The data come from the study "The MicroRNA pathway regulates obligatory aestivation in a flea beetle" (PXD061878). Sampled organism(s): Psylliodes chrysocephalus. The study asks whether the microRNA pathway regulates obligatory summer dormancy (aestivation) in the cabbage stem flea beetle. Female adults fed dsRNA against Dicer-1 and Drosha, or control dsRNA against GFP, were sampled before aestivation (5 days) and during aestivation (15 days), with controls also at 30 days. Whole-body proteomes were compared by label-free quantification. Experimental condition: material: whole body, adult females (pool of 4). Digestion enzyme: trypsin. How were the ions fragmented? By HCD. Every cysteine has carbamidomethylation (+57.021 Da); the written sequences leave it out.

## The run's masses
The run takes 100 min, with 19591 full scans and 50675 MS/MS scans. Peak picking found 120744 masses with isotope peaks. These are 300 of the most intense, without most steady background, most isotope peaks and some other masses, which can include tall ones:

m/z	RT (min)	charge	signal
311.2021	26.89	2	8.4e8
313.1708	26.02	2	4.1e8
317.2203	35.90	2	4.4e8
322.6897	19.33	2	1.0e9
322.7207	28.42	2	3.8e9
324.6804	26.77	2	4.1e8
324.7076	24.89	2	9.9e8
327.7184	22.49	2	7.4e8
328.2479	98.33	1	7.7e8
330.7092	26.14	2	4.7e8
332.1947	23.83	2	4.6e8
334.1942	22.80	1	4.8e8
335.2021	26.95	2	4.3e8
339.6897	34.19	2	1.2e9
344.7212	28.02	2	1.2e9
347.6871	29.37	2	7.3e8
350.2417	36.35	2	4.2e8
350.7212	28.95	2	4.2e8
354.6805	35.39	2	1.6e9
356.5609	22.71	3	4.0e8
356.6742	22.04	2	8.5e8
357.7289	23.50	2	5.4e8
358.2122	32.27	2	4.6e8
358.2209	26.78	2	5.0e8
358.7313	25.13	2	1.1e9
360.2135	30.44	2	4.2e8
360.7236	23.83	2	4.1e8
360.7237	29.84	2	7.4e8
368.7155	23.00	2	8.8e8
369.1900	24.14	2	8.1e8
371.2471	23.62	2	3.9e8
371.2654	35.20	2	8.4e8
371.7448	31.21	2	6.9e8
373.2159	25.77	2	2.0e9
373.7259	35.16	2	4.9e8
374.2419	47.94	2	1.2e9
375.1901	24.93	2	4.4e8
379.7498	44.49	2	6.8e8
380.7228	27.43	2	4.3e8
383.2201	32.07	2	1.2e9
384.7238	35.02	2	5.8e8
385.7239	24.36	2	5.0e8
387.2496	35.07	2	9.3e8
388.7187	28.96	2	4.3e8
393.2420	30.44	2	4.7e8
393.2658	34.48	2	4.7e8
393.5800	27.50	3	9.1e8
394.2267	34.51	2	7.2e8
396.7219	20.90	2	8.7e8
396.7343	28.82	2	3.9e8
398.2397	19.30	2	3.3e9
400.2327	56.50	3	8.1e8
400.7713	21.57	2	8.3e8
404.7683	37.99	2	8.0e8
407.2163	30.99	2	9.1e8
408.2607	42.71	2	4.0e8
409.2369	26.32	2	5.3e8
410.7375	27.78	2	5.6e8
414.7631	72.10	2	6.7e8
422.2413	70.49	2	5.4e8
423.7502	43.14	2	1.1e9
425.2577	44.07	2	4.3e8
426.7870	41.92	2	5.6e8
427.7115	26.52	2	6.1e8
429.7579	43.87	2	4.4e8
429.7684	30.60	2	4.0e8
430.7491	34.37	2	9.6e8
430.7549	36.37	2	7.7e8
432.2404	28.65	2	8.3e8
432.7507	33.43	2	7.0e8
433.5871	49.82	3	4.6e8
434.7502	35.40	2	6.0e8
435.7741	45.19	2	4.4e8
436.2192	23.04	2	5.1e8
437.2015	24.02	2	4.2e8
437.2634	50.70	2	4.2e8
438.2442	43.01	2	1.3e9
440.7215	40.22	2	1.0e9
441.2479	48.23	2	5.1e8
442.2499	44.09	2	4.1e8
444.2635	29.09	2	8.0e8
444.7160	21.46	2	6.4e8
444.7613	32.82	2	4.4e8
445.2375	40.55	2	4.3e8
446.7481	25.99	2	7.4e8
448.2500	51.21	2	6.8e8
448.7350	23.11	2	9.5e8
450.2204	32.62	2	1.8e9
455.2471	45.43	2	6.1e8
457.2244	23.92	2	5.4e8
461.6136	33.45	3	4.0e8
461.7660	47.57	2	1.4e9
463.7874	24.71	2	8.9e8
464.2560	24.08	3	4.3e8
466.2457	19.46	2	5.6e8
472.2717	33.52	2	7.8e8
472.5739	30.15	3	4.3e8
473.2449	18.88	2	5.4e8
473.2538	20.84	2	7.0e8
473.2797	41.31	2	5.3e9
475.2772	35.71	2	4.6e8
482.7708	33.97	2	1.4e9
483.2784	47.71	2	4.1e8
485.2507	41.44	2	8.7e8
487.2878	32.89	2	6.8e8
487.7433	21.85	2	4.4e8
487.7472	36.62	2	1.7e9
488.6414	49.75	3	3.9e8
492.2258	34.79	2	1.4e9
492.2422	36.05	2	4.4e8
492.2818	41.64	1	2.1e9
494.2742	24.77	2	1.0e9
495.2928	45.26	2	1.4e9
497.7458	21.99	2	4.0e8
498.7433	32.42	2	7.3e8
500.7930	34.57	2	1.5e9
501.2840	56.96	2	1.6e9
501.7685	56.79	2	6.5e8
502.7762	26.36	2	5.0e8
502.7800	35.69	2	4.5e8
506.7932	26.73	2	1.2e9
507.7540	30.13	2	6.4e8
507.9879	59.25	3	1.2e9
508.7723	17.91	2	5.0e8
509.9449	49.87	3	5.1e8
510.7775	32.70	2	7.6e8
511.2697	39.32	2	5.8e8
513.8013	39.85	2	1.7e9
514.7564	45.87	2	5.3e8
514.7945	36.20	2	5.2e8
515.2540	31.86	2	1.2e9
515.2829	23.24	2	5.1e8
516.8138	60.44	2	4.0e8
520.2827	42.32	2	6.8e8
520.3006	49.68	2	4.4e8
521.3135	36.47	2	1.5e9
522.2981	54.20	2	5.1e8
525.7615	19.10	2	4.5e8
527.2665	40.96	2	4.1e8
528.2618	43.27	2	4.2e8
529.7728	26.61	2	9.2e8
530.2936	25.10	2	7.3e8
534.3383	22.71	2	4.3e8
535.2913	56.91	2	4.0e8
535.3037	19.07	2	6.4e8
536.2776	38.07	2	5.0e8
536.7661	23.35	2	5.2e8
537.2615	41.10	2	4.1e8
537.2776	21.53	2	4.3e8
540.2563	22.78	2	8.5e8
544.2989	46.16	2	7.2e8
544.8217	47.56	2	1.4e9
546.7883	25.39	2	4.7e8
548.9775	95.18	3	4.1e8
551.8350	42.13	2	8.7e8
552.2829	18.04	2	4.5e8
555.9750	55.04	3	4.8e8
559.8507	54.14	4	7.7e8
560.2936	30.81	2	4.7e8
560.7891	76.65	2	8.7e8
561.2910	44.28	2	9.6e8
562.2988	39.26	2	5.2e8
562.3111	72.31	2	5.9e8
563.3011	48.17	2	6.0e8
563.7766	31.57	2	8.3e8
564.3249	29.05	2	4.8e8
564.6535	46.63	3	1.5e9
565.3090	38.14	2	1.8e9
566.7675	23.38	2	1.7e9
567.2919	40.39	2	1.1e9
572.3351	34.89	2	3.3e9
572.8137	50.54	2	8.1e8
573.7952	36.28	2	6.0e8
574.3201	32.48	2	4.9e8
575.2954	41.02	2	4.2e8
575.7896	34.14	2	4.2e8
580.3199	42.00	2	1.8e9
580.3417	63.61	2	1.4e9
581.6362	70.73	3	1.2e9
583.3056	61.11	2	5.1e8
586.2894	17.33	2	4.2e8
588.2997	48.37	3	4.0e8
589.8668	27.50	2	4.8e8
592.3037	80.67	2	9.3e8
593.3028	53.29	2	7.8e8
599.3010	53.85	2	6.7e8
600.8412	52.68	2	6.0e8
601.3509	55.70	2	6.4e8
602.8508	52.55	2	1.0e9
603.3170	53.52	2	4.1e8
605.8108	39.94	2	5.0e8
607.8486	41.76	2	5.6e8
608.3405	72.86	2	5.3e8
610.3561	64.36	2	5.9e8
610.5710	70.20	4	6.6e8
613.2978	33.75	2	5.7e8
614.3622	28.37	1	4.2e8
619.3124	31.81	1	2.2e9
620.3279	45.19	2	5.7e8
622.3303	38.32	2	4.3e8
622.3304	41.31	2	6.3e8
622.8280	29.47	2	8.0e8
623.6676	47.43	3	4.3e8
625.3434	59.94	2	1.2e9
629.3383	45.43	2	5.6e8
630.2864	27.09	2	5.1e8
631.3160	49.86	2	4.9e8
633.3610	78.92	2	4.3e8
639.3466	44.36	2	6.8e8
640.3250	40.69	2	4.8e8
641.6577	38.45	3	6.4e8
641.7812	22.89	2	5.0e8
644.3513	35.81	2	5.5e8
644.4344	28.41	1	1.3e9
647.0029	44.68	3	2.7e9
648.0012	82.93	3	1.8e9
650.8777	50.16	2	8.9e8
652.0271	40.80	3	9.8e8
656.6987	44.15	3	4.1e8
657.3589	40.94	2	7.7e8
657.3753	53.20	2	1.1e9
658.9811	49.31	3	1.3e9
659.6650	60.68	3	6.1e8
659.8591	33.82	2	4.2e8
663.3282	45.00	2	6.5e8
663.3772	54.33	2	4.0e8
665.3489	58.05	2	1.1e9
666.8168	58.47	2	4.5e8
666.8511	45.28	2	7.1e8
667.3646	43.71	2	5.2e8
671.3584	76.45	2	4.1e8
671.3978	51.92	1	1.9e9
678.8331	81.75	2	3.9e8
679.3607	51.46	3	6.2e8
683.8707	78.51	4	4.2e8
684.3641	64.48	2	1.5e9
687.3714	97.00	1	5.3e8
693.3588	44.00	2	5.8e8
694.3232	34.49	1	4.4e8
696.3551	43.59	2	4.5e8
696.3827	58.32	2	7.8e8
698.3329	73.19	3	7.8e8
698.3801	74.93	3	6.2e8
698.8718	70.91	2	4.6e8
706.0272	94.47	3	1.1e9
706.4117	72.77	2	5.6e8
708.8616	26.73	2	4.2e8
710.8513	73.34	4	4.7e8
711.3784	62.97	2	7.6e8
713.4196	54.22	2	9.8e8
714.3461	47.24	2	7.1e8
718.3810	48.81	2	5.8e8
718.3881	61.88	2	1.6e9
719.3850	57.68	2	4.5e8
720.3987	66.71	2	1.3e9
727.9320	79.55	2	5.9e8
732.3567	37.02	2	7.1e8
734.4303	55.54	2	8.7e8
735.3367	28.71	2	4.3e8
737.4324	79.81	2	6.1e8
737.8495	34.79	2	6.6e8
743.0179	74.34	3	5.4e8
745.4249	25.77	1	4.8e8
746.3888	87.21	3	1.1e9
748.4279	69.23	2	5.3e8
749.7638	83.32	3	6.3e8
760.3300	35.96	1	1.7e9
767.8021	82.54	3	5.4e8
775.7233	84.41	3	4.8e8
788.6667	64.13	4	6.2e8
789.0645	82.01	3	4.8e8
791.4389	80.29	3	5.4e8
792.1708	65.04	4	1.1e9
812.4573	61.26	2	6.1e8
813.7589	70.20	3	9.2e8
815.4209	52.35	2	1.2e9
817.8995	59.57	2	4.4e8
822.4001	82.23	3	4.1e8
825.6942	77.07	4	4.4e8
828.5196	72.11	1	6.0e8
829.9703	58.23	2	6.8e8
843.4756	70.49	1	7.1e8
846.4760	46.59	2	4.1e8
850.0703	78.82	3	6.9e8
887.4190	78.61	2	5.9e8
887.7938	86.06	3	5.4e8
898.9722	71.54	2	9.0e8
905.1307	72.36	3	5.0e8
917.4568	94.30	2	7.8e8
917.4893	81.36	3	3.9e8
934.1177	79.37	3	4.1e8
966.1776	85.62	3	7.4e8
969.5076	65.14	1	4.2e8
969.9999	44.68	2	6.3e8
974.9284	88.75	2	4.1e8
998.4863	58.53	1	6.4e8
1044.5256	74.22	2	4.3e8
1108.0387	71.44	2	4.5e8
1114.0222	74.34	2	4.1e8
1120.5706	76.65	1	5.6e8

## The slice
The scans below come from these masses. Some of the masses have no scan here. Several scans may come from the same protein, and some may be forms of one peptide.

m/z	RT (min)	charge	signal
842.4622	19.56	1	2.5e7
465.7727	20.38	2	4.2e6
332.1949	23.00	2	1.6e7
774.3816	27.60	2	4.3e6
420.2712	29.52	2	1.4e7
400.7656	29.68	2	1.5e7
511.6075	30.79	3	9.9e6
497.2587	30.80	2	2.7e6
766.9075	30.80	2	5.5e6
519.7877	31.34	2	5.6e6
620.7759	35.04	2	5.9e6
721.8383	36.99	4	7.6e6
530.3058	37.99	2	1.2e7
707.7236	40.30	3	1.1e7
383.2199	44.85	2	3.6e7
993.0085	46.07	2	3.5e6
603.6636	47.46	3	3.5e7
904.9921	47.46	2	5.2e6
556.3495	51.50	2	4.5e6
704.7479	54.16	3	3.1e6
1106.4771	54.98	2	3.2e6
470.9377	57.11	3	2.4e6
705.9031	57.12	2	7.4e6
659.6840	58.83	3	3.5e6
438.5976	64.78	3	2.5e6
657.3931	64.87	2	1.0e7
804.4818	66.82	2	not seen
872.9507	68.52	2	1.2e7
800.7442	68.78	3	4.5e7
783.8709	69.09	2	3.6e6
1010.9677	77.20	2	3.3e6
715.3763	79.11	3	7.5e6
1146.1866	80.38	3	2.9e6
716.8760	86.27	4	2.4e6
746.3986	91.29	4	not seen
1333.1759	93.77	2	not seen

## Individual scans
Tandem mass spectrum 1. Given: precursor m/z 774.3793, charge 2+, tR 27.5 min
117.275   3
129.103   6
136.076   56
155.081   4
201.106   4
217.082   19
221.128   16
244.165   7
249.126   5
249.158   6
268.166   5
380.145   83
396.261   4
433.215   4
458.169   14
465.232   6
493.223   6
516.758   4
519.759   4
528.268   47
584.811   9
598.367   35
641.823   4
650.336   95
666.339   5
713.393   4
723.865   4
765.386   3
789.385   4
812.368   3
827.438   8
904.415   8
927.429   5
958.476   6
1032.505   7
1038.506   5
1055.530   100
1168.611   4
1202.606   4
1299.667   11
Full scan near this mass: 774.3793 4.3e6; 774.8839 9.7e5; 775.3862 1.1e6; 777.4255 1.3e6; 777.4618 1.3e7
Fragment annotation: y2 +PK = 244.165, y5 +PTR = 598.367, y6 +D = 713.393, y7 +N = 827.438, y8 +M = 958.476, y9 +P = 1055.530, y9++ = 528.268, y10 +L = 1168.611, y10++ = 584.811, y11++ +Y = 666.339, b2 +TD = 217.082, b3 +Y = 380.145, y1-H2O = 129.103, y9-NH3 = 1038.506, y9-NH3++ = 519.759, internal-PMND = 458.169, immonium Y = 136.076
Best candidate: TDYLPMNDPTRPK
Confidence: 99%
Could also be: n/a
Probable co-eluting peptide: TFPGLKDENIGNSR/2 at m/z 774.39, with y4 = 433.215, y7 = 789.385, y8 = 904.415, y9 = 1032.505, y11 = 1202.606, y12 = 1299.667

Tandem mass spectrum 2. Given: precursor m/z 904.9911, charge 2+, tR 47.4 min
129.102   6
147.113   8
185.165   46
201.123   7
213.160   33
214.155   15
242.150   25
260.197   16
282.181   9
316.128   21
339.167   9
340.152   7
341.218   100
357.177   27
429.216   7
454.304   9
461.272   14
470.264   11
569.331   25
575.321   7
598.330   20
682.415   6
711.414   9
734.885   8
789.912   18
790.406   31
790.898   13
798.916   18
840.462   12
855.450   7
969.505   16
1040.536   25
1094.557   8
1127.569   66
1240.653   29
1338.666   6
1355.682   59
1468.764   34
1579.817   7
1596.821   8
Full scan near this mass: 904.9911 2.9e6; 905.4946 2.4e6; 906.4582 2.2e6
Fragment annotation: y1 +K = 147.113, y2 +I = 260.197, y4 +NS = 461.272, y5 +H = 598.330, y6 +L = 711.414, y7 +E = 840.462, y8 +E = 969.505, y9 +A = 1040.536, y10 +S = 1127.569, y11 +I = 1240.653, y12 +D = 1355.682, y13 +I = 1468.764, y13++ = 734.885, y14 +Q = 1596.821, y14++ = 798.916, y15++ +I = 855.450, b2 +VI = 213.160, b3 +Q = 341.218, b4 +I = 454.304, b5 +D = 569.331, b6 +I = 682.415, y1-H2O = 129.102, y12-NH3 = 1338.666, y14-H2O++ = 789.912, y14-NH3++ = 790.406, a2 = 185.165, internal-IS = 201.123, internal-IQ-CO = 214.155, internal-IQ = 242.150, internal-QID = 357.177, internal-IQID = 470.264
Best candidate: VIQIDISAEELHNSIK
Confidence: 99%
Could also be: n/a

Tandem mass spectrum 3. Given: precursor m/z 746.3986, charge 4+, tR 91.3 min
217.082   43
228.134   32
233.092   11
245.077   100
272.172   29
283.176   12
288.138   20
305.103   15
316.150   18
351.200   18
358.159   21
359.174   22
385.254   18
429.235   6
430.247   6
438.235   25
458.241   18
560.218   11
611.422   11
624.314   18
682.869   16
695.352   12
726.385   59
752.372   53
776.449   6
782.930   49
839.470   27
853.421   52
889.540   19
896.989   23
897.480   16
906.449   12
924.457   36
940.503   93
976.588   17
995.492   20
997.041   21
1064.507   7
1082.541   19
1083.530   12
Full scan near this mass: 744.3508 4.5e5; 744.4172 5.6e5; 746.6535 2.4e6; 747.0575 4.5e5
Fragment annotation: y3 +FGK = 351.200, y4 +S = 438.235, y5 +W = 624.314, y6 +A = 695.352, y7 +G = 752.372, y8 +T = 853.421, y9 +A = 924.457, y10 +A = 995.492, b3 +AVG = 228.134, b4 +M = 359.174, b5 +V = 458.241, y9-H2O = 906.449, y11-H2O = 1064.507, a5 = 430.247, internal-VGM = 288.138
Best candidate: AVGMVVN[+0.9840]PIVEKVSSLLYSAATGAWSFGK
Confidence: 45%
Could also be: AVGMVVNPIVEKVSSLLYSAATGAWSFGK as its M+1 isotope - 45%
The 1 Da shift has two readings: isotope or deamidation.

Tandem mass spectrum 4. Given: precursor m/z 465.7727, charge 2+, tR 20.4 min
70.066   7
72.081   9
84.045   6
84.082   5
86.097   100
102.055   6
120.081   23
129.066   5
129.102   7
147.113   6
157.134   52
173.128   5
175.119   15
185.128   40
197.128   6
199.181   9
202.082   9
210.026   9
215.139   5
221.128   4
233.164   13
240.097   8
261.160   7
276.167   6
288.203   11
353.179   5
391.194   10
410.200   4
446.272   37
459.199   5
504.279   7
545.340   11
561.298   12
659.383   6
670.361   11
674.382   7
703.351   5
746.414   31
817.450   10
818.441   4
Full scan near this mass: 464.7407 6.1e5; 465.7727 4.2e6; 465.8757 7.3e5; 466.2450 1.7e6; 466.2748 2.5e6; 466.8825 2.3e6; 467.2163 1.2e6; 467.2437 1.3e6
Fragment annotation: y1 +R = 175.119, y2 +T = 276.167, y4 +GL = 446.272, y5 +V = 545.340, y6 +N = 659.383, y7 +S = 746.414, y8 +A = 817.450, b2 +LA = 185.128, a2 = 157.134, internal-LT-H2O = 197.128, internal-SN = 202.082, internal-LT = 215.139, immonium V = 72.081, immonium L/I = 86.097
Best candidate: LASNVGLTR
Confidence: 99%
Could also be: n/a

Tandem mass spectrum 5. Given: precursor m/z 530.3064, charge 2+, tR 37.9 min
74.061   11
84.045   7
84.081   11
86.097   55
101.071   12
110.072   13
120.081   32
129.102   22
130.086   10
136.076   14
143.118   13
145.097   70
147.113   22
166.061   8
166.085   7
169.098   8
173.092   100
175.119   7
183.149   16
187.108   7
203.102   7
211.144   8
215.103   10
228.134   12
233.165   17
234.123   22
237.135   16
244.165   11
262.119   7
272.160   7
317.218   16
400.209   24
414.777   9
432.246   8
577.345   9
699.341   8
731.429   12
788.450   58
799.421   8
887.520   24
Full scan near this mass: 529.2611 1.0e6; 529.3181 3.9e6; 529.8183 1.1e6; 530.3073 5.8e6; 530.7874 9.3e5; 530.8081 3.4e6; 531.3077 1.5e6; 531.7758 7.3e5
Fragment annotation: y1 +K = 147.113, y3 +GL = 317.218, y4 +D = 432.246, y7 +SIV = 731.429, y8 +G = 788.450, y9 +V = 887.520, b2 +TA = 173.092, b3 +V = 272.160, y1-H2O = 129.102, y1-NH3 = 130.086, a1 = 74.061, a2 = 145.097, a3 = 244.165, internal-VD-CO = 187.108, internal-VD = 215.103, internal-AVG = 228.134, immonium K-NH3 = 84.081, immonium L/I = 86.097
Best candidate: TAVGSIVDGLK
Confidence: 99%
Could also be: n/a

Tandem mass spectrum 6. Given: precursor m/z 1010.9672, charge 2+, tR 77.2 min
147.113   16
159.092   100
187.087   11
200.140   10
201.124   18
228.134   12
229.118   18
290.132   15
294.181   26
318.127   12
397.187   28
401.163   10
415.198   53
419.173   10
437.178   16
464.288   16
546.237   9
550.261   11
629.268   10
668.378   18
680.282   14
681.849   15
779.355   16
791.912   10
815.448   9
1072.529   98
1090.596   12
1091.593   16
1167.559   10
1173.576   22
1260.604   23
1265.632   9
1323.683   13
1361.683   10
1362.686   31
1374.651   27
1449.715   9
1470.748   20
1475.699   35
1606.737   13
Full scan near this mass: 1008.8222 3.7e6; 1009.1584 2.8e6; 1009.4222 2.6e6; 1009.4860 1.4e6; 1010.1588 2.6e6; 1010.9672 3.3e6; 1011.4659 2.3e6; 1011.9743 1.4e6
Fragment annotation: y1 +K = 147.113, y2 +F = 294.181, y4 +AV = 464.288, y6 +GF = 668.378, y7 +F = 815.448, y9 +PC = 1072.529, y10 +T = 1173.576, y11 +S = 1260.604, y12 +N = 1374.651, y13 +T = 1475.699, y14 +M = 1606.737, b2 +EV = 229.118, b3 +W = 415.198, b4 +M = 546.237, b3-H2O = 397.187, a2 = 201.124, internal-WM-CO = 290.132, internal-WM = 318.127, internal-WMT-H2O = 401.163, internal-WMT = 419.173, internal-PCFGFA = 680.282, immonium W = 159.092
Best candidate: EVWMTNSTPCFGFAVFK
Confidence: 99%
Could also be: n/a

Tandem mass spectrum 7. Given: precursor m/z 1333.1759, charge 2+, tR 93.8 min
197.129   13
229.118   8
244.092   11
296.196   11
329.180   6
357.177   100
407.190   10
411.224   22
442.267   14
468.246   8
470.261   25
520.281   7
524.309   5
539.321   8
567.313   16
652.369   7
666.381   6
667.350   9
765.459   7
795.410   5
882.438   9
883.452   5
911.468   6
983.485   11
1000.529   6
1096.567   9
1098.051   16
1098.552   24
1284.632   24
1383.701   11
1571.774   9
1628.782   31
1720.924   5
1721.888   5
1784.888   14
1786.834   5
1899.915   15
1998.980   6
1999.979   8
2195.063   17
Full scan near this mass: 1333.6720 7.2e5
Fragment annotation: y3 +MEK = 407.190, y4 +L = 520.281, y5 +F = 667.350, y6 +Q = 795.410, y7 +S = 882.438, y8 +T = 983.485, y9 +L = 1096.567, y11 +GM = 1284.632, y12 +V = 1383.701, y14 +GM = 1571.774, y15 +G = 1628.782, y17 +GV = 1784.888, y18 +D = 1899.915, y19 +V = 1998.980, y21 +PV = 2195.063, y21++ = 1098.051, b2 +LD = 229.118, b3 +Q = 357.177, b4 +I = 470.261, b5 +P = 567.313, b6 +V = 666.381, b7 +V = 765.459, a3 = 329.180, a4 = 442.267, a5 = 539.321, internal-PV = 197.129, internal-DQ = 244.092, internal-PVV = 296.196, internal-PVVD = 411.224, internal-PVVDG = 468.246, y21++ 13C = 1098.552, y19 13C = 1999.979
Best candidate: LDQIPVVDGVGGMVGMLTSQFLMEK as its M+1 isotope
Confidence: 99%
Could also be: n/a

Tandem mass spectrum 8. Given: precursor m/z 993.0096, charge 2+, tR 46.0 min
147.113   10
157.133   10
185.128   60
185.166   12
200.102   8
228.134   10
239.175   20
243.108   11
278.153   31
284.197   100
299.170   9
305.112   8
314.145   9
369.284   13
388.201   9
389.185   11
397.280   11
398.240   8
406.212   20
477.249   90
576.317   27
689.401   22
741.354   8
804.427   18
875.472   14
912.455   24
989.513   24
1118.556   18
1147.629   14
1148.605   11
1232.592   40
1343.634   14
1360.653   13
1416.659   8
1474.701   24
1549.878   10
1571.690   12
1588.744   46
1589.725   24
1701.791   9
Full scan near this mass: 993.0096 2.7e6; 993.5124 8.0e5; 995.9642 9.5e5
Fragment annotation: y1 +K = 147.113, y2 +M = 278.153, y3 +Q = 406.212, y4 +A = 477.249, y5 +V = 576.317, y6 +L = 689.401, y7 +D = 804.427, y8 +A = 875.472, y9 +N = 989.513, y10 +E = 1118.556, y11 +N = 1232.592, y12 +Q = 1360.653, y13 +N = 1474.701, y14 +N = 1588.744, b2 +LA = 185.128, b3 +V = 284.197, b4 +I = 397.280, y3-H2O = 388.201, y3-NH3 = 389.185, y12-NH3 = 1343.634, a2 = 157.133, a4 = 369.284, internal-AQ = 200.102, internal-IN = 228.134, internal-NQ = 243.108, internal-VAQ = 299.170, internal-AVIN = 398.240
Best candidate: LAVINNQNENADLVAQMK
Confidence: 75%
Could also be: n/a

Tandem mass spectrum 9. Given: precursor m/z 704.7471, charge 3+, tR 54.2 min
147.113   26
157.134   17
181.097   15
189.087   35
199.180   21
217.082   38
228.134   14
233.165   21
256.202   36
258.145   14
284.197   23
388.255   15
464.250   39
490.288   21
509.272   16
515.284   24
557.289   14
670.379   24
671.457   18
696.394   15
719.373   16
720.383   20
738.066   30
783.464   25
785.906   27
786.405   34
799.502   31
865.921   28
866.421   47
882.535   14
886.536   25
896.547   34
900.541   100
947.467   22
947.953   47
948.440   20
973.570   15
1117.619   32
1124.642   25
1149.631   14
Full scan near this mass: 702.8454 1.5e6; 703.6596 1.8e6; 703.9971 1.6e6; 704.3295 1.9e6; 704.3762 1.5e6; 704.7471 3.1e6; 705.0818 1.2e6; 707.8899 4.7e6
Fragment annotation: y1 +K = 147.113, y4 +AAV = 388.255, y9 = 799.502, y10 +S = 886.536, y11 +S = 973.570, y13 +GS = 1117.619, b6 = 670.379, b7 +L = 783.464, b8 +L = 896.547, a2 = 199.180, internal-GLL = 284.197
Best candidate: LIKEEGLLVGSSSGAALVAAVK
Confidence: 90%
Could also be: n/a

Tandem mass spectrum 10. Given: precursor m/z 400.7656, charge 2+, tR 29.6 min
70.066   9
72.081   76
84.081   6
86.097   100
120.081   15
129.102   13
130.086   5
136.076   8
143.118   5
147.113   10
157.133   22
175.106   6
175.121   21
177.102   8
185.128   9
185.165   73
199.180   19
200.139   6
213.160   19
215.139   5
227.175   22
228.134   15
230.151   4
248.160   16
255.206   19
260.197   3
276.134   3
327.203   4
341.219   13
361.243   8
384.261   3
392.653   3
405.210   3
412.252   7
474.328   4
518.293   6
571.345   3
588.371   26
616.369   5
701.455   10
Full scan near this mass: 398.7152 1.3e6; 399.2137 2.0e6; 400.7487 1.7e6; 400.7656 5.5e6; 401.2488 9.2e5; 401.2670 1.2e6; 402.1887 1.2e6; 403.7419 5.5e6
Fragment annotation: y1 +K = 147.113, y2 +T = 248.160, y3 +I = 361.243, y4 +L = 474.328, y5 +N = 588.371, y6 +L = 701.455, b2 +VL = 213.160, b3 +N = 327.203, y1-H2O = 129.102, y1-NH3 = 130.086, y2-H2O = 230.151, y5-NH3 = 571.345, a2 = 185.165, internal-LI-CO = 199.180, internal-LN-CO = 200.139, internal-IT = 215.139, internal-LI = 227.175, internal-LN = 228.134, internal-LNL = 341.219, immonium V = 72.081, immonium K-NH3 = 84.081, immonium L/I = 86.097
Best candidate: VLNLITK
Confidence: 99%
Could also be: n/a

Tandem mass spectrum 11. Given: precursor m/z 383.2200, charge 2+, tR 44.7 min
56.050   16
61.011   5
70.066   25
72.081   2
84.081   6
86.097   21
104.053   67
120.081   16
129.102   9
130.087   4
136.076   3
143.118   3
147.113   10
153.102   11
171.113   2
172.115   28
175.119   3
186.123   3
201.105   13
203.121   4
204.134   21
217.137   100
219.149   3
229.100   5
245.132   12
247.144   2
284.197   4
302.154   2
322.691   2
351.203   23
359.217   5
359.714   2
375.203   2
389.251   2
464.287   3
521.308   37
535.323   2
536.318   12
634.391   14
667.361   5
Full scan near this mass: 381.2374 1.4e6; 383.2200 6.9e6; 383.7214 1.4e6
Fragment annotation: y1 +K = 147.113, y2 +G = 204.134, y3 +F = 351.203, y4 +L = 464.287, y5 +G = 521.308, y6 +L = 634.391, b2 +ML = 245.132, b3 +G = 302.154, y1-H2O = 129.102, y1-NH3 = 130.087, y2-H2O = 186.123, a2 = 217.137, internal-LG-CO = 143.118, internal-LG = 171.113, internal-LGL = 284.197, internal-GLFG = 375.203, immonium K-NH3 = 84.081, immonium L/I = 86.097, immonium M = 104.053, immonium F = 120.081
Best candidate: MLGLFGK
Confidence: 99%
Could also be: n/a

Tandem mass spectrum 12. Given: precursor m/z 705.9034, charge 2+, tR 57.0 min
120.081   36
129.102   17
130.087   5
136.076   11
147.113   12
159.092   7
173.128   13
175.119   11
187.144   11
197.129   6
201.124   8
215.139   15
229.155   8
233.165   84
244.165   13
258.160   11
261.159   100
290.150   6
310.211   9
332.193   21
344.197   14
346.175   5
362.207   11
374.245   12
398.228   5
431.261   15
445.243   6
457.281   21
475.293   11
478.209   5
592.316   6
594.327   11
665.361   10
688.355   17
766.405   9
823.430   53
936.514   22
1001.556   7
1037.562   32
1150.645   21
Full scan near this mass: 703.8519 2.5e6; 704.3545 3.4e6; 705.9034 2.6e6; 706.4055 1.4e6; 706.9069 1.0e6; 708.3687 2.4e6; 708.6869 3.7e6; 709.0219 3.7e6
Fragment annotation: y1 +K = 147.113, y3 +AN = 332.193, y4 +V = 431.261, y5 +Y = 594.327, y6 +A = 665.361, y7 +T = 766.405, y8 +G = 823.430, y9 +L = 936.514, y10 +T = 1037.562, b2 +IF = 261.159, b3 +L = 374.245, b4 +T = 475.293, b11 = 1150.645, y1-H2O = 129.102, y1-NH3 = 130.087, b4-H2O = 457.281, a2 = 233.165, internal-LT-CO = 187.144, internal-LT-H2O = 197.129, internal-LT = 215.139, internal-FLT-H2O = 344.197, internal-FLT = 362.207, immonium F = 120.081, immonium Y = 136.076
Best candidate: IFLTLGTAYVANK
Confidence: 99%
Could also be: n/a

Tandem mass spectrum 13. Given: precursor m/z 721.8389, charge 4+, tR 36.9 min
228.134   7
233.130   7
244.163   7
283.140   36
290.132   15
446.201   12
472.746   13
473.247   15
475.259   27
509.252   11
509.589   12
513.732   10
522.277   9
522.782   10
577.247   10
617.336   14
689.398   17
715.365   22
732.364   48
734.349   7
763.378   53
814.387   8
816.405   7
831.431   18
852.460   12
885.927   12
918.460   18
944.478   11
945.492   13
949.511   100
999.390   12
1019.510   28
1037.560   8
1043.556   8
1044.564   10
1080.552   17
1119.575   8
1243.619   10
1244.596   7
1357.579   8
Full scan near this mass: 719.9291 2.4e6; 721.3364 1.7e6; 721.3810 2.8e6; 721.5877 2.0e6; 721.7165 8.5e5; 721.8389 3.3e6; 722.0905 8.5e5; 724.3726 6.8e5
Fragment annotation: y2 +PK = 244.163, y6 = 689.398, y7 +Y = 852.460, y8 +P = 949.511, y8++ = 475.259, y9 +M = 1080.552, y10 +Y = 1243.619, y13++ +PGQ = 763.378, y13+++ = 509.252, y16++ +SGT = 885.927, b8 = 999.390, b12 = 1357.579, a2 = 290.132, internal-NL = 228.134, internal-PGQ = 283.140, internal-PGQY = 446.201, internal-PGQYM = 577.247, y13+++ 13C = 509.589
Best candidate: WMAEHTENLSGTPGQYMPYSTTRPK as its M+2 isotope
Confidence: 90%
Could also be: n/a

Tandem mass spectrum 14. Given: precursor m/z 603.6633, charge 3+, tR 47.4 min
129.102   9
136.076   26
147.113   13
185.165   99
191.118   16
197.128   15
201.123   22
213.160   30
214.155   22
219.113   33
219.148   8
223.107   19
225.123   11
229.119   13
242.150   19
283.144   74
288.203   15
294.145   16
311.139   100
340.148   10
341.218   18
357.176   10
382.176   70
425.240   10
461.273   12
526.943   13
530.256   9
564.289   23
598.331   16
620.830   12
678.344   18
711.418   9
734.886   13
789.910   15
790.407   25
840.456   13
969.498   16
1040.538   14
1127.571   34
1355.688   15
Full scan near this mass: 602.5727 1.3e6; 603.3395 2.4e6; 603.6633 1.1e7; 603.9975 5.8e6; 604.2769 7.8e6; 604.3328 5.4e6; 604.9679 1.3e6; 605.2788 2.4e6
The same neutral mass as scan 2, in a different charge state and at about the same time. The peaks in common include scan 2's y5, y6, y7, y8, y9, y10, y12 and y13++.
Fragment annotation: y1 +K = 147.113, y4 +NSI = 461.273, y5 +H = 598.331, y6 +L = 711.418, y7 +E = 840.456, y8 +E = 969.498, y9 +A = 1040.538, y10 +S = 1127.571, y10++ = 564.289, y11++ +I = 620.830, y12 +D = 1355.688, y12++ = 678.344, y13++ +I = 734.886, b2 +VI = 213.160, b3 +Q = 341.218, y1-H2O = 129.102, y14-H2O++ = 789.910, y14-NH3++ = 790.407, a2 = 185.165, internal-IS = 201.123, internal-IQ-CO = 214.155, internal-ID = 229.119, internal-IQ = 242.150, internal-QID = 357.176
Best candidate: VIQIDISAEELHNSIK
Confidence: 99%
Could also be: n/a

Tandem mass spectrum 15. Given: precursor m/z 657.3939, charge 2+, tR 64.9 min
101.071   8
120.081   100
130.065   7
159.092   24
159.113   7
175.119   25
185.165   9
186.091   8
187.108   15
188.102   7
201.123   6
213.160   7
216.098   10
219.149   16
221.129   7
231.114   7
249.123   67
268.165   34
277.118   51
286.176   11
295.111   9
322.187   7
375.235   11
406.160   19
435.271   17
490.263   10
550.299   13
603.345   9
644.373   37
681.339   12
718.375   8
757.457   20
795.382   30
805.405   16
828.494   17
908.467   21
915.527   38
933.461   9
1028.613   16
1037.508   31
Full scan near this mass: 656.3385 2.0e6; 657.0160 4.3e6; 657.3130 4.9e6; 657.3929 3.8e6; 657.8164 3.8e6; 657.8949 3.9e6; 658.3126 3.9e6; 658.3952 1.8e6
Fragment annotation: y1 +R = 175.119, y6 = 644.373, y7 +L = 757.457, y8 +A = 828.494, y9 +S = 915.527, y10 +L = 1028.613, b2 +VS = 187.108, b3 +V = 286.176, b3-H2O = 268.165, a2 = 159.113
Best candidate: VSVLSALGAEIVR
Confidence: 99%
Could also be: n/a
Probable co-eluting peptide: NTFNTFWQQSDIDLSR/3 at m/z 657.98, with b2 = 216.098, y3 = 375.235, y4 = 490.263, y5 = 603.345, y6 = 718.375, y7 = 805.405, y8 = 933.461

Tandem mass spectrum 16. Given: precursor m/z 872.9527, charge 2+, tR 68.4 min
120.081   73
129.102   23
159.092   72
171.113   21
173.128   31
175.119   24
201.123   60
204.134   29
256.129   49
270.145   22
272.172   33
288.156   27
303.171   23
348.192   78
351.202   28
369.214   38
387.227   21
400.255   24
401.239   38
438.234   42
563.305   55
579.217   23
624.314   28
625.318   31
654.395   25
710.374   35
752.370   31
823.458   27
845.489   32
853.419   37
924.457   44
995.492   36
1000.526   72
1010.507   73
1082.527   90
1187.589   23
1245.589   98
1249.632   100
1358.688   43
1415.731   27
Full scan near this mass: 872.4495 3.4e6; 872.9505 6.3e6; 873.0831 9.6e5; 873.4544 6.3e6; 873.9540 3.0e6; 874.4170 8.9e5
Fragment annotation: y2 +GK = 204.134, y3 +F = 351.202, y4 +S = 438.234, y5 +W = 624.314, y7 +GA = 752.370, y8 +T = 853.419, y9 +A = 924.457, y10 +A = 995.492, y11 +S = 1082.527, y12 +Y = 1245.589, b4 = 387.227, y1-H2O = 129.102, b3-H2O = 256.129, b4-H2O = 369.214, internal-SL-CO = 173.128, internal-SL = 201.123, internal-SSL-H2O = 270.145, internal-SSL = 288.156, internal-SSLL = 401.239, immonium F = 120.081, immonium W = 159.092
Best candidate: VSSLLYSAATGAWSFGK
Confidence: 99%
Could also be: n/a

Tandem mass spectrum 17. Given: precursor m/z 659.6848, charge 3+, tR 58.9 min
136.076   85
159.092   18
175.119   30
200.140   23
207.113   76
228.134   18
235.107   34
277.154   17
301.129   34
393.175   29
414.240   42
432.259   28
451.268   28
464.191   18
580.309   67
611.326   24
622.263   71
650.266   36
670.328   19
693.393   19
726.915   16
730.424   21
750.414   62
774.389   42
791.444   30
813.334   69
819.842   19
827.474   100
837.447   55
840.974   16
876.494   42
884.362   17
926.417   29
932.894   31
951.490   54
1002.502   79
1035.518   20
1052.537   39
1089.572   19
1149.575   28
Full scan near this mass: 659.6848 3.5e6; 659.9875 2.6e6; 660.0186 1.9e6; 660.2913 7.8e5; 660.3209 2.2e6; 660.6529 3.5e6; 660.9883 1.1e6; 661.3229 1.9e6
Fragment annotation: y1 +R = 175.119, y4 +LSG = 432.259, y7 +ANI = 730.424, y8 +P = 827.474, y8++ = 414.240, y10 +DF = 1089.572, b7 = 611.326, b8 +Y = 774.389, b10 +LD = 1002.502, b11 +F = 1149.575, immonium Y = 136.076
Best candidate: TGRPGAAYLDFPANILSGR as its M+1 isotope
Confidence: 90%
Could also be: n/a

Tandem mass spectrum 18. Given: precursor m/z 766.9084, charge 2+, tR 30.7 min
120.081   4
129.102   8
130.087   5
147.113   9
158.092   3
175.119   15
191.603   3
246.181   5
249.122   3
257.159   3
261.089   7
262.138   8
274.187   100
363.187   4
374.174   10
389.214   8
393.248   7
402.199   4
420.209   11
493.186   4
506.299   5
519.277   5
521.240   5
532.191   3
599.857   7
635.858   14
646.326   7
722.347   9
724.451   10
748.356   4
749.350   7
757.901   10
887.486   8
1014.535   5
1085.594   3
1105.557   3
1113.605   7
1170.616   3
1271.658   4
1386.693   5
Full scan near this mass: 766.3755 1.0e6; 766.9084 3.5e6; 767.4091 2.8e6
Fragment annotation: y1 +K = 147.113, y2 +D = 262.138, y3 +T = 363.187, y4 +G = 420.209, y5 +V = 519.277, y9 = 887.486, y12++ +NLR = 635.858, b5 = 646.326, b9 = 1014.535, b10 +V = 1113.605, b11 +G = 1170.616, b13 +TD = 1386.693, y1-H2O = 129.102, y1-NH3 = 130.087, y4-H2O = 402.199, p-H2O++ = 757.901, immonium F = 120.081
Best candidate: FDNLRPGTLVGTDK
Confidence: 99%
Could also be: n/a

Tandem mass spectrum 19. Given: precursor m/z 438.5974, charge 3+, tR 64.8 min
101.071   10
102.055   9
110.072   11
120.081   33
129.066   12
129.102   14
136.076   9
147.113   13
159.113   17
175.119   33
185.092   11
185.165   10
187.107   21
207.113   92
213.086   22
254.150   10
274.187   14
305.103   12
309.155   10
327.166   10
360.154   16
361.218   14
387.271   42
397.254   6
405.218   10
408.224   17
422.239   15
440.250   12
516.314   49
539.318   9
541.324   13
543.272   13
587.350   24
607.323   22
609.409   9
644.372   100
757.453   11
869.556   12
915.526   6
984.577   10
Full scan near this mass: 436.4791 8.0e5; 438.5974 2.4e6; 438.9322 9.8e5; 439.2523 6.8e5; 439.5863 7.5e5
The same neutral mass as scan 15, at another charge and at about the same time. Recurring here: scan 15's b2, y1, y6, y7 and y9.
Fragment annotation: y1 +R = 175.119, y2 +V = 274.187, y3 +I = 387.271, y4 +E = 516.314, y5 +A = 587.350, y6 +G = 644.372, y7 +L = 757.453, y9 +SA = 915.526, b2 +VS = 187.107, b6-H2O = 539.318, a2 = 159.113, internal-GA-CO = 101.071, internal-GA = 129.066, immonium E = 102.055
Best candidate: VSVLSALGAEIVR
Confidence: 99%
Could also be: n/a

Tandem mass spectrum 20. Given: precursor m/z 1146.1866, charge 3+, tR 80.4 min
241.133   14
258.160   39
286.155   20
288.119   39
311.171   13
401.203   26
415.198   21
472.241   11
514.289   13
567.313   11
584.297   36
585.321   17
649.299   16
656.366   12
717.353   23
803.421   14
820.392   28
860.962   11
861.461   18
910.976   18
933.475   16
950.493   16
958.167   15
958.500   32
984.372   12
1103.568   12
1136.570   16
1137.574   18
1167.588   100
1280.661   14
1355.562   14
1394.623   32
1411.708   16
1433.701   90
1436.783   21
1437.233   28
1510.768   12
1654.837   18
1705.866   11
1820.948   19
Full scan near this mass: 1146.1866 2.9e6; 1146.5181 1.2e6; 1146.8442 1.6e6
Fragment annotation: y6 = 803.421, y7 +F = 950.493, y8 +W = 1136.570, y11 +PAE = 1433.701, y11++ = 717.353, y23++ = 1394.623, b2 +WV = 286.155, b3 +E = 415.198, b5 +YA = 649.299, a2 = 258.160, y8 13C = 1137.574
Best candidate: WVEYAPQYGMEYDGSQVPAEWFGWLHYK
Confidence: 90%
Could also be: n/a

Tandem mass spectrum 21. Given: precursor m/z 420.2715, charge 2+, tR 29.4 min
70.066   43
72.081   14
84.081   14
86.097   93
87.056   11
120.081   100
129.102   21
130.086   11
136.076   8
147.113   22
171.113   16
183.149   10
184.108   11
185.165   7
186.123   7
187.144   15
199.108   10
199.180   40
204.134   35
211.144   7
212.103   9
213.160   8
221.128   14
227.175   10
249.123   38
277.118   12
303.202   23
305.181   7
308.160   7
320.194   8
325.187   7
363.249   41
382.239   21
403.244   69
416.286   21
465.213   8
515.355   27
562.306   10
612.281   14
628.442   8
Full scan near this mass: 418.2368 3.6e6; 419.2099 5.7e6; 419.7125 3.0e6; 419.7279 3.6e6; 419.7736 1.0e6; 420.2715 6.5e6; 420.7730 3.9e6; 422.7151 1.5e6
Fragment annotation: y1 +K = 147.113, y2 +G = 204.134, y3 +V = 303.202, y4 +I = 416.286, y5 +V = 515.355, y6 +L = 628.442, y7++ +P = 363.249, b2 +NP = 212.103, b3 +L = 325.187, y1-H2O = 129.102, y1-NH3 = 130.086, y2-H2O = 186.123, b3-NH3 = 308.160, a1 = 87.056, a2 = 184.108, internal-PL-CO = 183.149, internal-LV-CO = 185.165, internal-PL = 211.144, internal-LV = 213.160, immonium P = 70.066, immonium V = 72.081, immonium K-NH3 = 84.081, immonium L/I = 86.097
Best candidate: NPLVIVGK
Confidence: 99%
Could also be: n/a

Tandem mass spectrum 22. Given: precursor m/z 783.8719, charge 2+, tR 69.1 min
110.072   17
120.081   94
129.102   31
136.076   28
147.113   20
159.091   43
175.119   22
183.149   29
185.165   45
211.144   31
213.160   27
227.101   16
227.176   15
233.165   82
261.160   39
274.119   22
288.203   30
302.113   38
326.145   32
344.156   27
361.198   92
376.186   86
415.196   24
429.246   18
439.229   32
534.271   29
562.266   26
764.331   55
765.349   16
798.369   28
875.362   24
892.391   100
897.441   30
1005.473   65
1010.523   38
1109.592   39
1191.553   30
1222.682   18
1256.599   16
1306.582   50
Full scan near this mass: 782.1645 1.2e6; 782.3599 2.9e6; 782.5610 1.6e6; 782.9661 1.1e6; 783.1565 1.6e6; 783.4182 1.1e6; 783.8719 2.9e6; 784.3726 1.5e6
Fragment annotation: y1 +R = 175.119, y2 +W = 361.198, y6 = 764.331, y7 +Q = 892.391, y8 +I = 1005.473, y9 +W = 1191.553, y10 +D = 1306.582, b2 +FL = 261.160, b3 +D = 376.186, b4 +W = 562.266, y7-NH3 = 875.362, a2 = 233.165, a4 = 534.271, internal-DW-CO = 274.119, internal-DW = 302.113, internal-LDW = 415.196, immonium F = 120.081, immonium W = 159.091
Best candidate: FLDWIQSNSDWR
Confidence: 99%
Could also be: n/a

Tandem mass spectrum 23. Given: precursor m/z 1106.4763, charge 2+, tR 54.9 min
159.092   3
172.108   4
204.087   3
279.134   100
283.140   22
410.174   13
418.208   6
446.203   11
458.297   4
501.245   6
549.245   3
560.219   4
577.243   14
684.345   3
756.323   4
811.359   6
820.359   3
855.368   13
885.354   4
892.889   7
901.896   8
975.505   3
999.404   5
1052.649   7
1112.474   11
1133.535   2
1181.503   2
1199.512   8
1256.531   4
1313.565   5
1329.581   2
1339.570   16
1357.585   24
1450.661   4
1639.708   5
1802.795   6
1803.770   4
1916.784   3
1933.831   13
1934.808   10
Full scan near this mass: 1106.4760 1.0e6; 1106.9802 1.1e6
Fragment annotation: y2 +PY = 279.134, y3 +M = 410.174, y7 = 855.368, b6 = 756.323, b7 +E = 885.354, b8 +N = 999.404, b9 +L = 1112.474, b10 +S = 1199.512, b11 +G = 1256.531, b12 +T = 1357.585, b15 +PGQ = 1639.708, b15++ = 820.359, b16 +Y = 1802.795, b16++ = 901.896, b17 +M = 1933.831, b10-H2O = 1181.503, b12-H2O = 1339.570, b15-H2O++ = 811.359, b16-H2O++ = 892.889, b17-NH3 = 1916.784, a12 = 1329.581, internal-PGQ = 283.140, internal-PGQY = 446.203, internal-PGQYM = 577.243, immonium W = 159.092
Best candidate: WMAEHTENLSGTPGQYMPY
Confidence: 99%
Could also be: n/a

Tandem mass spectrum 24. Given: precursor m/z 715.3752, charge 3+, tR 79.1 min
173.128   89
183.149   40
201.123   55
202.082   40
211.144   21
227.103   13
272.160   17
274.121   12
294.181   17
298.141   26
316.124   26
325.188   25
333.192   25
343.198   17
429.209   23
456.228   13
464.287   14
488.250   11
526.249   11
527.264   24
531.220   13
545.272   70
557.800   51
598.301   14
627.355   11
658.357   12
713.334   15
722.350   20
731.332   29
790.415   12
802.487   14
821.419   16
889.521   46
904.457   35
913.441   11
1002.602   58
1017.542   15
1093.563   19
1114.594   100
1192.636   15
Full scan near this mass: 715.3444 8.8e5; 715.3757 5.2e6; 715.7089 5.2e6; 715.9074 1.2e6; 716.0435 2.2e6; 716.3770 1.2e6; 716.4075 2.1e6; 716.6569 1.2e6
Fragment annotation: y2 +FK = 294.181, y4 +AV = 464.287, y5 +Y = 627.355, y6 +Y = 790.415, y7 +N = 904.457, y8 +L = 1017.542, y9 +P = 1114.594, y9++ = 557.800, b2 +TV = 201.123, b3 +A = 272.160, b4 +A = 343.198, b6 +MA = 545.272, b4-H2O = 325.188, b5-H2O = 456.228, b6-H2O = 527.264, b7-H2O = 598.301, b8-H2O = 713.334, b10-H2O = 913.441, a2 = 173.128, internal-PL-CO = 183.149, internal-PL = 211.144, internal-AAM = 274.121, internal-PLNY = 488.250, internal-PLNYYA = 722.350
Best candidate: TVAAMAADISVPLNYYAVFK
Confidence: 99%
Could also be: n/a

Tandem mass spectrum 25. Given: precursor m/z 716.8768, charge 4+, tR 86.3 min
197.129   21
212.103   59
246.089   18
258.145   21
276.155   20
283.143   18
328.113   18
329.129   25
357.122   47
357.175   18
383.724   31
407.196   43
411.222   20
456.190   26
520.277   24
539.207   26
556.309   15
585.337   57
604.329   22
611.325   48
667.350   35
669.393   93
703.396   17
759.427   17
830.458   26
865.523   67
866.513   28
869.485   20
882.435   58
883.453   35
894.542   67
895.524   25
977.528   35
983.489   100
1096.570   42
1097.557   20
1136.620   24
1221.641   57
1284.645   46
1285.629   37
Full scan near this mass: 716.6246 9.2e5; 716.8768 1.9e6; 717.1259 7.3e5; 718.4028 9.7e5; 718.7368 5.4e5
Fragment annotation: y2 +EK = 276.155, y3 +M = 407.196, y4 +L = 520.277, y5 +F = 667.350, y7 +SQ = 882.435, y8 +T = 983.489, y9 +L = 1096.570, y11 +GM = 1284.645, b5 = 556.309, b6 +I = 669.393, b7++ +P = 383.724, b8 +V = 865.523, b11 +VDG = 1136.620, y2-H2O = 258.145, b4-NH3 = 411.222, internal-PV = 197.129, internal-GGM = 246.089, internal-LDQ = 357.175
Best candidate: AKLDQIPVVDGVGGMVGMLTSQFLMEK as its M+1 isotope
Confidence: 99%
Could also be: n/a

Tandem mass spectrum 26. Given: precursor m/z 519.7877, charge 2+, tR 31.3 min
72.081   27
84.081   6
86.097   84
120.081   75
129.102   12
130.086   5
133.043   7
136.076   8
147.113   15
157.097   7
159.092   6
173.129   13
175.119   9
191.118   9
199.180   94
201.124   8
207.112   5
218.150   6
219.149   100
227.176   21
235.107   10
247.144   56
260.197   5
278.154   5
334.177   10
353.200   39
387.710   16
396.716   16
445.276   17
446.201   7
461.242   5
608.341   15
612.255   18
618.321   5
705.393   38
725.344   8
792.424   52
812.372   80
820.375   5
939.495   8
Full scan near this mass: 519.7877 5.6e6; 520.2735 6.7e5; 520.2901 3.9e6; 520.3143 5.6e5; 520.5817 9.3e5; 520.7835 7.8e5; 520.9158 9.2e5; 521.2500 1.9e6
Fragment annotation: y1 +K = 147.113, y2 +L = 260.197, y4 +GQ = 445.276, y5 +Y = 608.341, y6 +P = 705.393, y6++ = 353.200, y7 +S = 792.424, y7++ = 396.716, y8 +F = 939.495, b2 +VF = 247.144, b3 +S = 334.177, y1-H2O = 129.102, y1-NH3 = 130.086, y7-H2O++ = 387.710, y8-H2O++ = 461.242, a2 = 219.149, internal-FS-CO = 207.112, internal-FS = 235.107, internal-PYGQ = 446.201, immonium V = 72.081, immonium K-NH3 = 84.081, immonium L/I = 86.097, immonium F = 120.081, immonium Y = 136.076
Best candidate: VFSPYGQLK
Confidence: 90%
Could also be: n/a

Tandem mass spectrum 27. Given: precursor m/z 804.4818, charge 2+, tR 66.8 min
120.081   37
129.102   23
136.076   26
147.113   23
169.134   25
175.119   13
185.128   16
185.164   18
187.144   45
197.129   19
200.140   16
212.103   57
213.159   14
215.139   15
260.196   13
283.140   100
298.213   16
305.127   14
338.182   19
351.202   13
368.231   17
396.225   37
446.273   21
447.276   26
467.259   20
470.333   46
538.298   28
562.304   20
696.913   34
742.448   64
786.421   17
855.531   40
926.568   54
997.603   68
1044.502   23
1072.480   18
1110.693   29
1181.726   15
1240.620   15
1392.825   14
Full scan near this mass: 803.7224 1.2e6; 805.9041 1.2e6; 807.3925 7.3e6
Fragment annotation: y1 +K = 147.113, y2 +I = 260.196, y4 +PL = 470.333, y7 +GNT = 742.448, y8 +I = 855.531, y9 +A = 926.568, y10 +A = 997.603, y11 +L = 1110.693, y12 +A = 1181.726, y14 +PN = 1392.825, y14++ = 696.913, b2 +TL = 215.139, y1-H2O = 129.102, b2-H2O = 197.129, a2 = 187.144, internal-AL = 185.128, internal-PN = 212.103, internal-PNA = 283.140, internal-LPNA = 396.225, internal-PNALA = 467.259, internal-PNALAA = 538.298
Best candidate: TLPNALAAIGNTPLIK as its M+1 isotope
Confidence: 99%
Could also be: n/a

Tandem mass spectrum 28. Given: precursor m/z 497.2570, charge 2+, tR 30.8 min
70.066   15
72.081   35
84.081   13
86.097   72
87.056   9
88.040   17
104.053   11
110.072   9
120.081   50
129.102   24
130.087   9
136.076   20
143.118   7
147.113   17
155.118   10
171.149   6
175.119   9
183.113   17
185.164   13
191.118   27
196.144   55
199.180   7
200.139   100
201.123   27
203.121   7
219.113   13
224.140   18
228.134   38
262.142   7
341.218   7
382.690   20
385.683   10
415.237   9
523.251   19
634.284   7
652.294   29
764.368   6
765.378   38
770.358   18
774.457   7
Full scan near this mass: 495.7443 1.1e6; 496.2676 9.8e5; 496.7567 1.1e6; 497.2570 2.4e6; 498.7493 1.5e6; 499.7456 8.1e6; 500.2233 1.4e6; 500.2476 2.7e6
Fragment annotation: nothing assigned
Best candidate: none found

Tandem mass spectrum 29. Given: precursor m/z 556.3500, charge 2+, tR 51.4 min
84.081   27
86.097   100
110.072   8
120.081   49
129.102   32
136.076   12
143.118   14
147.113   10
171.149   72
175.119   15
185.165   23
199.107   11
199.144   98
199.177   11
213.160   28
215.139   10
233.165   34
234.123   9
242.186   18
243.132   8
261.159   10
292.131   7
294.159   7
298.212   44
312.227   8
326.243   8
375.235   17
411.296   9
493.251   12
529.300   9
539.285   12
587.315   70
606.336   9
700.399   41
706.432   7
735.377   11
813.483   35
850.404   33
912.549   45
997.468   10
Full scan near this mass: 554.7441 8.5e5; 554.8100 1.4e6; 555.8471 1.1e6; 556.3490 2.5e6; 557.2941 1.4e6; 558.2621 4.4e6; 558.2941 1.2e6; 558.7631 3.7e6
Fragment annotation: y1 +R = 175.119, y3 +SI = 375.235, y5 +PD = 587.315, y5++ = 294.159, y6 +L = 700.399, y7 +I = 813.483, y8 +V = 912.549, b2 +VV = 199.144, b3 +V = 298.212, b4 +I = 411.296, a2 = 171.149, internal-VI-CO = 185.165, internal-VI = 213.160, internal-VVI = 312.227, internal-VIL = 326.243, immonium L/I = 86.097
Best candidate: VVVILPDSIR as its M+1 isotope
Confidence: 99%
Could also be: n/a

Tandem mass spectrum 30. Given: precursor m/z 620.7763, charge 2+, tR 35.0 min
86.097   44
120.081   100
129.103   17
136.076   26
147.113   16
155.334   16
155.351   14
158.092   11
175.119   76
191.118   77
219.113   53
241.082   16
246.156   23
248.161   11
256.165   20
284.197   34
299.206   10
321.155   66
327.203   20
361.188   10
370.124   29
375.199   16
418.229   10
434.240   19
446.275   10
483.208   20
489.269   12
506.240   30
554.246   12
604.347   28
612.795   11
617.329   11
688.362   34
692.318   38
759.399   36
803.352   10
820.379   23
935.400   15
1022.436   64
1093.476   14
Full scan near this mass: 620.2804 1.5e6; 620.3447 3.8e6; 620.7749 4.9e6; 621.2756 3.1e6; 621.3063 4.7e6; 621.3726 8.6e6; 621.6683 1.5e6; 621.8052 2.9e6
Fragment annotation: y1 +R = 175.119, y2 +A = 246.156, y3 +E = 375.199, y4 +M = 506.240, y5 +W = 692.318, y6 +Q = 820.379, y7 +D = 935.400, y8 +S = 1022.436, y9 +A = 1093.476, b2 +FA = 219.113, y1-NH3 = 158.092, y6-NH3 = 803.352, a2 = 191.118, immonium F = 120.081
Best candidate: FASDQWMEAR
Confidence: 99%
Could also be: n/a

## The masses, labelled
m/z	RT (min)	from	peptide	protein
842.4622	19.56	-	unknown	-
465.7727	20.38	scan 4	LASNVGLTR	Peptidase S1 domain-containing protein (A0A9P0D4B7)
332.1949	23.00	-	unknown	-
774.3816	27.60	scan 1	TDYLPMNDPTRPK	NADH dehydrogenase [ubiquinone] 1 alpha subcomplex subunit 12 (A0A9P0D4X7)
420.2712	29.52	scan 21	NPLVIVGK	2-hydroxyacyl-CoA lyase (A0A9P0D4C9)
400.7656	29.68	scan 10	VLNLITK	Cystathionine beta-synthase (A0A9P0D205)
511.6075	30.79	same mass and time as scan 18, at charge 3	FDNLRPGTLVGTDK	NADH dehydrogenase [ubiquinone] 1 alpha subcomplex subunit 12 (A0A9P0D4X7)
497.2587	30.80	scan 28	unknown	-
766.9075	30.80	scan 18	FDNLRPGTLVGTDK	NADH dehydrogenase [ubiquinone] 1 alpha subcomplex subunit 12 (A0A9P0D4X7)
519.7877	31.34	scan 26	VFSPYGQLK	Uncharacterized protein (A0A9P0CB70)
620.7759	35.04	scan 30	FASDQWMEAR	Cystathionine beta-synthase (A0A9P0D205)
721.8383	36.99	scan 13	WMAEHTENLSGTPGQYMPYSTTRPK as its M+2 isotope	NADH dehydrogenase [ubiquinone] 1 alpha subcomplex subunit 12 (A0A9P0D4X7)
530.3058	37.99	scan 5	TAVGSIVDGLK	2-hydroxyacyl-CoA lyase (A0A9P0D4C9)
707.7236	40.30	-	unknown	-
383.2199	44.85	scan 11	MLGLFGK	2-hydroxyacyl-CoA lyase (A0A9P0D4C9)
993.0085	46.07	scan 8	LAVINNQNENADLVAQMK (uncertain)	-
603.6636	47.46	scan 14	VIQIDISAEELHNSIK	2-hydroxyacyl-CoA lyase (A0A9P0D4C9)
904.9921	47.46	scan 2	VIQIDISAEELHNSIK	2-hydroxyacyl-CoA lyase (A0A9P0D4C9)
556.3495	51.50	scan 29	VVVILPDSIR as its M+1 isotope	Cystathionine beta-synthase (A0A9P0D205)
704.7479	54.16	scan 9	LIKEEGLLVGSSSGAALVAAVK	Cystathionine beta-synthase (A0A9P0D205)
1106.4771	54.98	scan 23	WMAEHTENLSGTPGQYMPY	NADH dehydrogenase [ubiquinone] 1 alpha subcomplex subunit 12 (A0A9P0D4X7)
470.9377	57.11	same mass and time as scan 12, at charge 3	IFLTLGTAYVANK	Uncharacterized protein (A0A9P0GAS9)
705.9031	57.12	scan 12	IFLTLGTAYVANK	Uncharacterized protein (A0A9P0GAS9)
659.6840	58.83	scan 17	TGRPGAAYLDFPANILSGR as its M+1 isotope	2-hydroxyacyl-CoA lyase (A0A9P0D4C9)
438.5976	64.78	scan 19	VSVLSALGAEIVR	Cystathionine beta-synthase (A0A9P0D205)
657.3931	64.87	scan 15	VSVLSALGAEIVR	Cystathionine beta-synthase (A0A9P0D205)
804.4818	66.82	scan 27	TLPNALAAIGNTPLIK as its M+1 isotope	Cystathionine beta-synthase (A0A9P0D205)
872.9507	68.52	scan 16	VSSLLYSAATGAWSFGK	Uncharacterized protein (A0A9P0GAS9)
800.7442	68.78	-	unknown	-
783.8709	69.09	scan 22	FLDWIQSNSDWR	Peptidase S1 domain-containing protein (A0A9P0D4B7)
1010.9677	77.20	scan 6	EVWMTNSTPCFGFAVFK	Uncharacterized protein (A0A9P0CB70)
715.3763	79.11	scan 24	TVAAMAADISVPLNYYAVFK	2-hydroxyacyl-CoA lyase (A0A9P0D4C9)
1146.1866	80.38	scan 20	WVEYAPQYGMEYDGSQVPAEWFGWLHYK	NADH dehydrogenase [ubiquinone] 1 alpha subcomplex subunit 12 (A0A9P0D4X7)
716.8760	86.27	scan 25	AKLDQIPVVDGVGGMVGMLTSQFLMEK as its M+1 isotope	Cystathionine beta-synthase (A0A9P0D205)
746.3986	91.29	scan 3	AVGMVVN[+0.9840]PIVEKVSSLLYSAATGAWSFGK (uncertain)	Uncharacterized protein (A0A9P0GAS9)
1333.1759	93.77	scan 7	LDQIPVVDGVGGMVGMLTSQFLMEK as its M+1 isotope	Cystathionine beta-synthase (A0A9P0D205)

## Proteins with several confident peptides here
- Scans 1, 13, 18, 20 and 23: 5 peptides of NADH dehydrogenase [ubiquinone] 1 alpha subcomplex subunit 12 (PSYICH_LOCUS12754, A0A9P0D4X7). These scans cover residues 34-47, 65-105 and 108-132 of its 142 residues.
- Scans 2, 5, 11, 14, 17, 21 and 24: 6 peptides of 2-hydroxyacyl-CoA lyase (PSYICH_LOCUS10580, A0A9P0D4C9). These scans cover residues 150-168, 205-212, 291-306, 317-327, 353-372 and 514-520 of its 571 residues.
- Scans 3, 12 and 16: 3 peptides of Uncharacterized protein (PSYICH_LOCUS7093, A0A9P0GAS9). These scans cover residues 51-92 of its 186 residues.
- Scans 4 and 22: 2 peptides of Peptidase S1 domain-containing protein (PSYICH_LOCUS14837, A0A9P0D4B7). These scans cover residues 153-161 and 276-287 of its 289 residues.
- Scans 6 and 26: 2 peptides of Uncharacterized protein (PSYICH_LOCUS1256, A0A9P0CB70). These scans cover residues 68-93 of its 209 residues.
- Scans 7, 9, 10, 15, 19, 25, 27, 29 and 30: 8 peptides of Cystathionine beta-synthase (PSYICH_LOCUS10990, A0A9P0D205). These scans cover residues 67-82, 169-181, 329-350, 361-370, 376-385 and 423-456 of its 527 residues.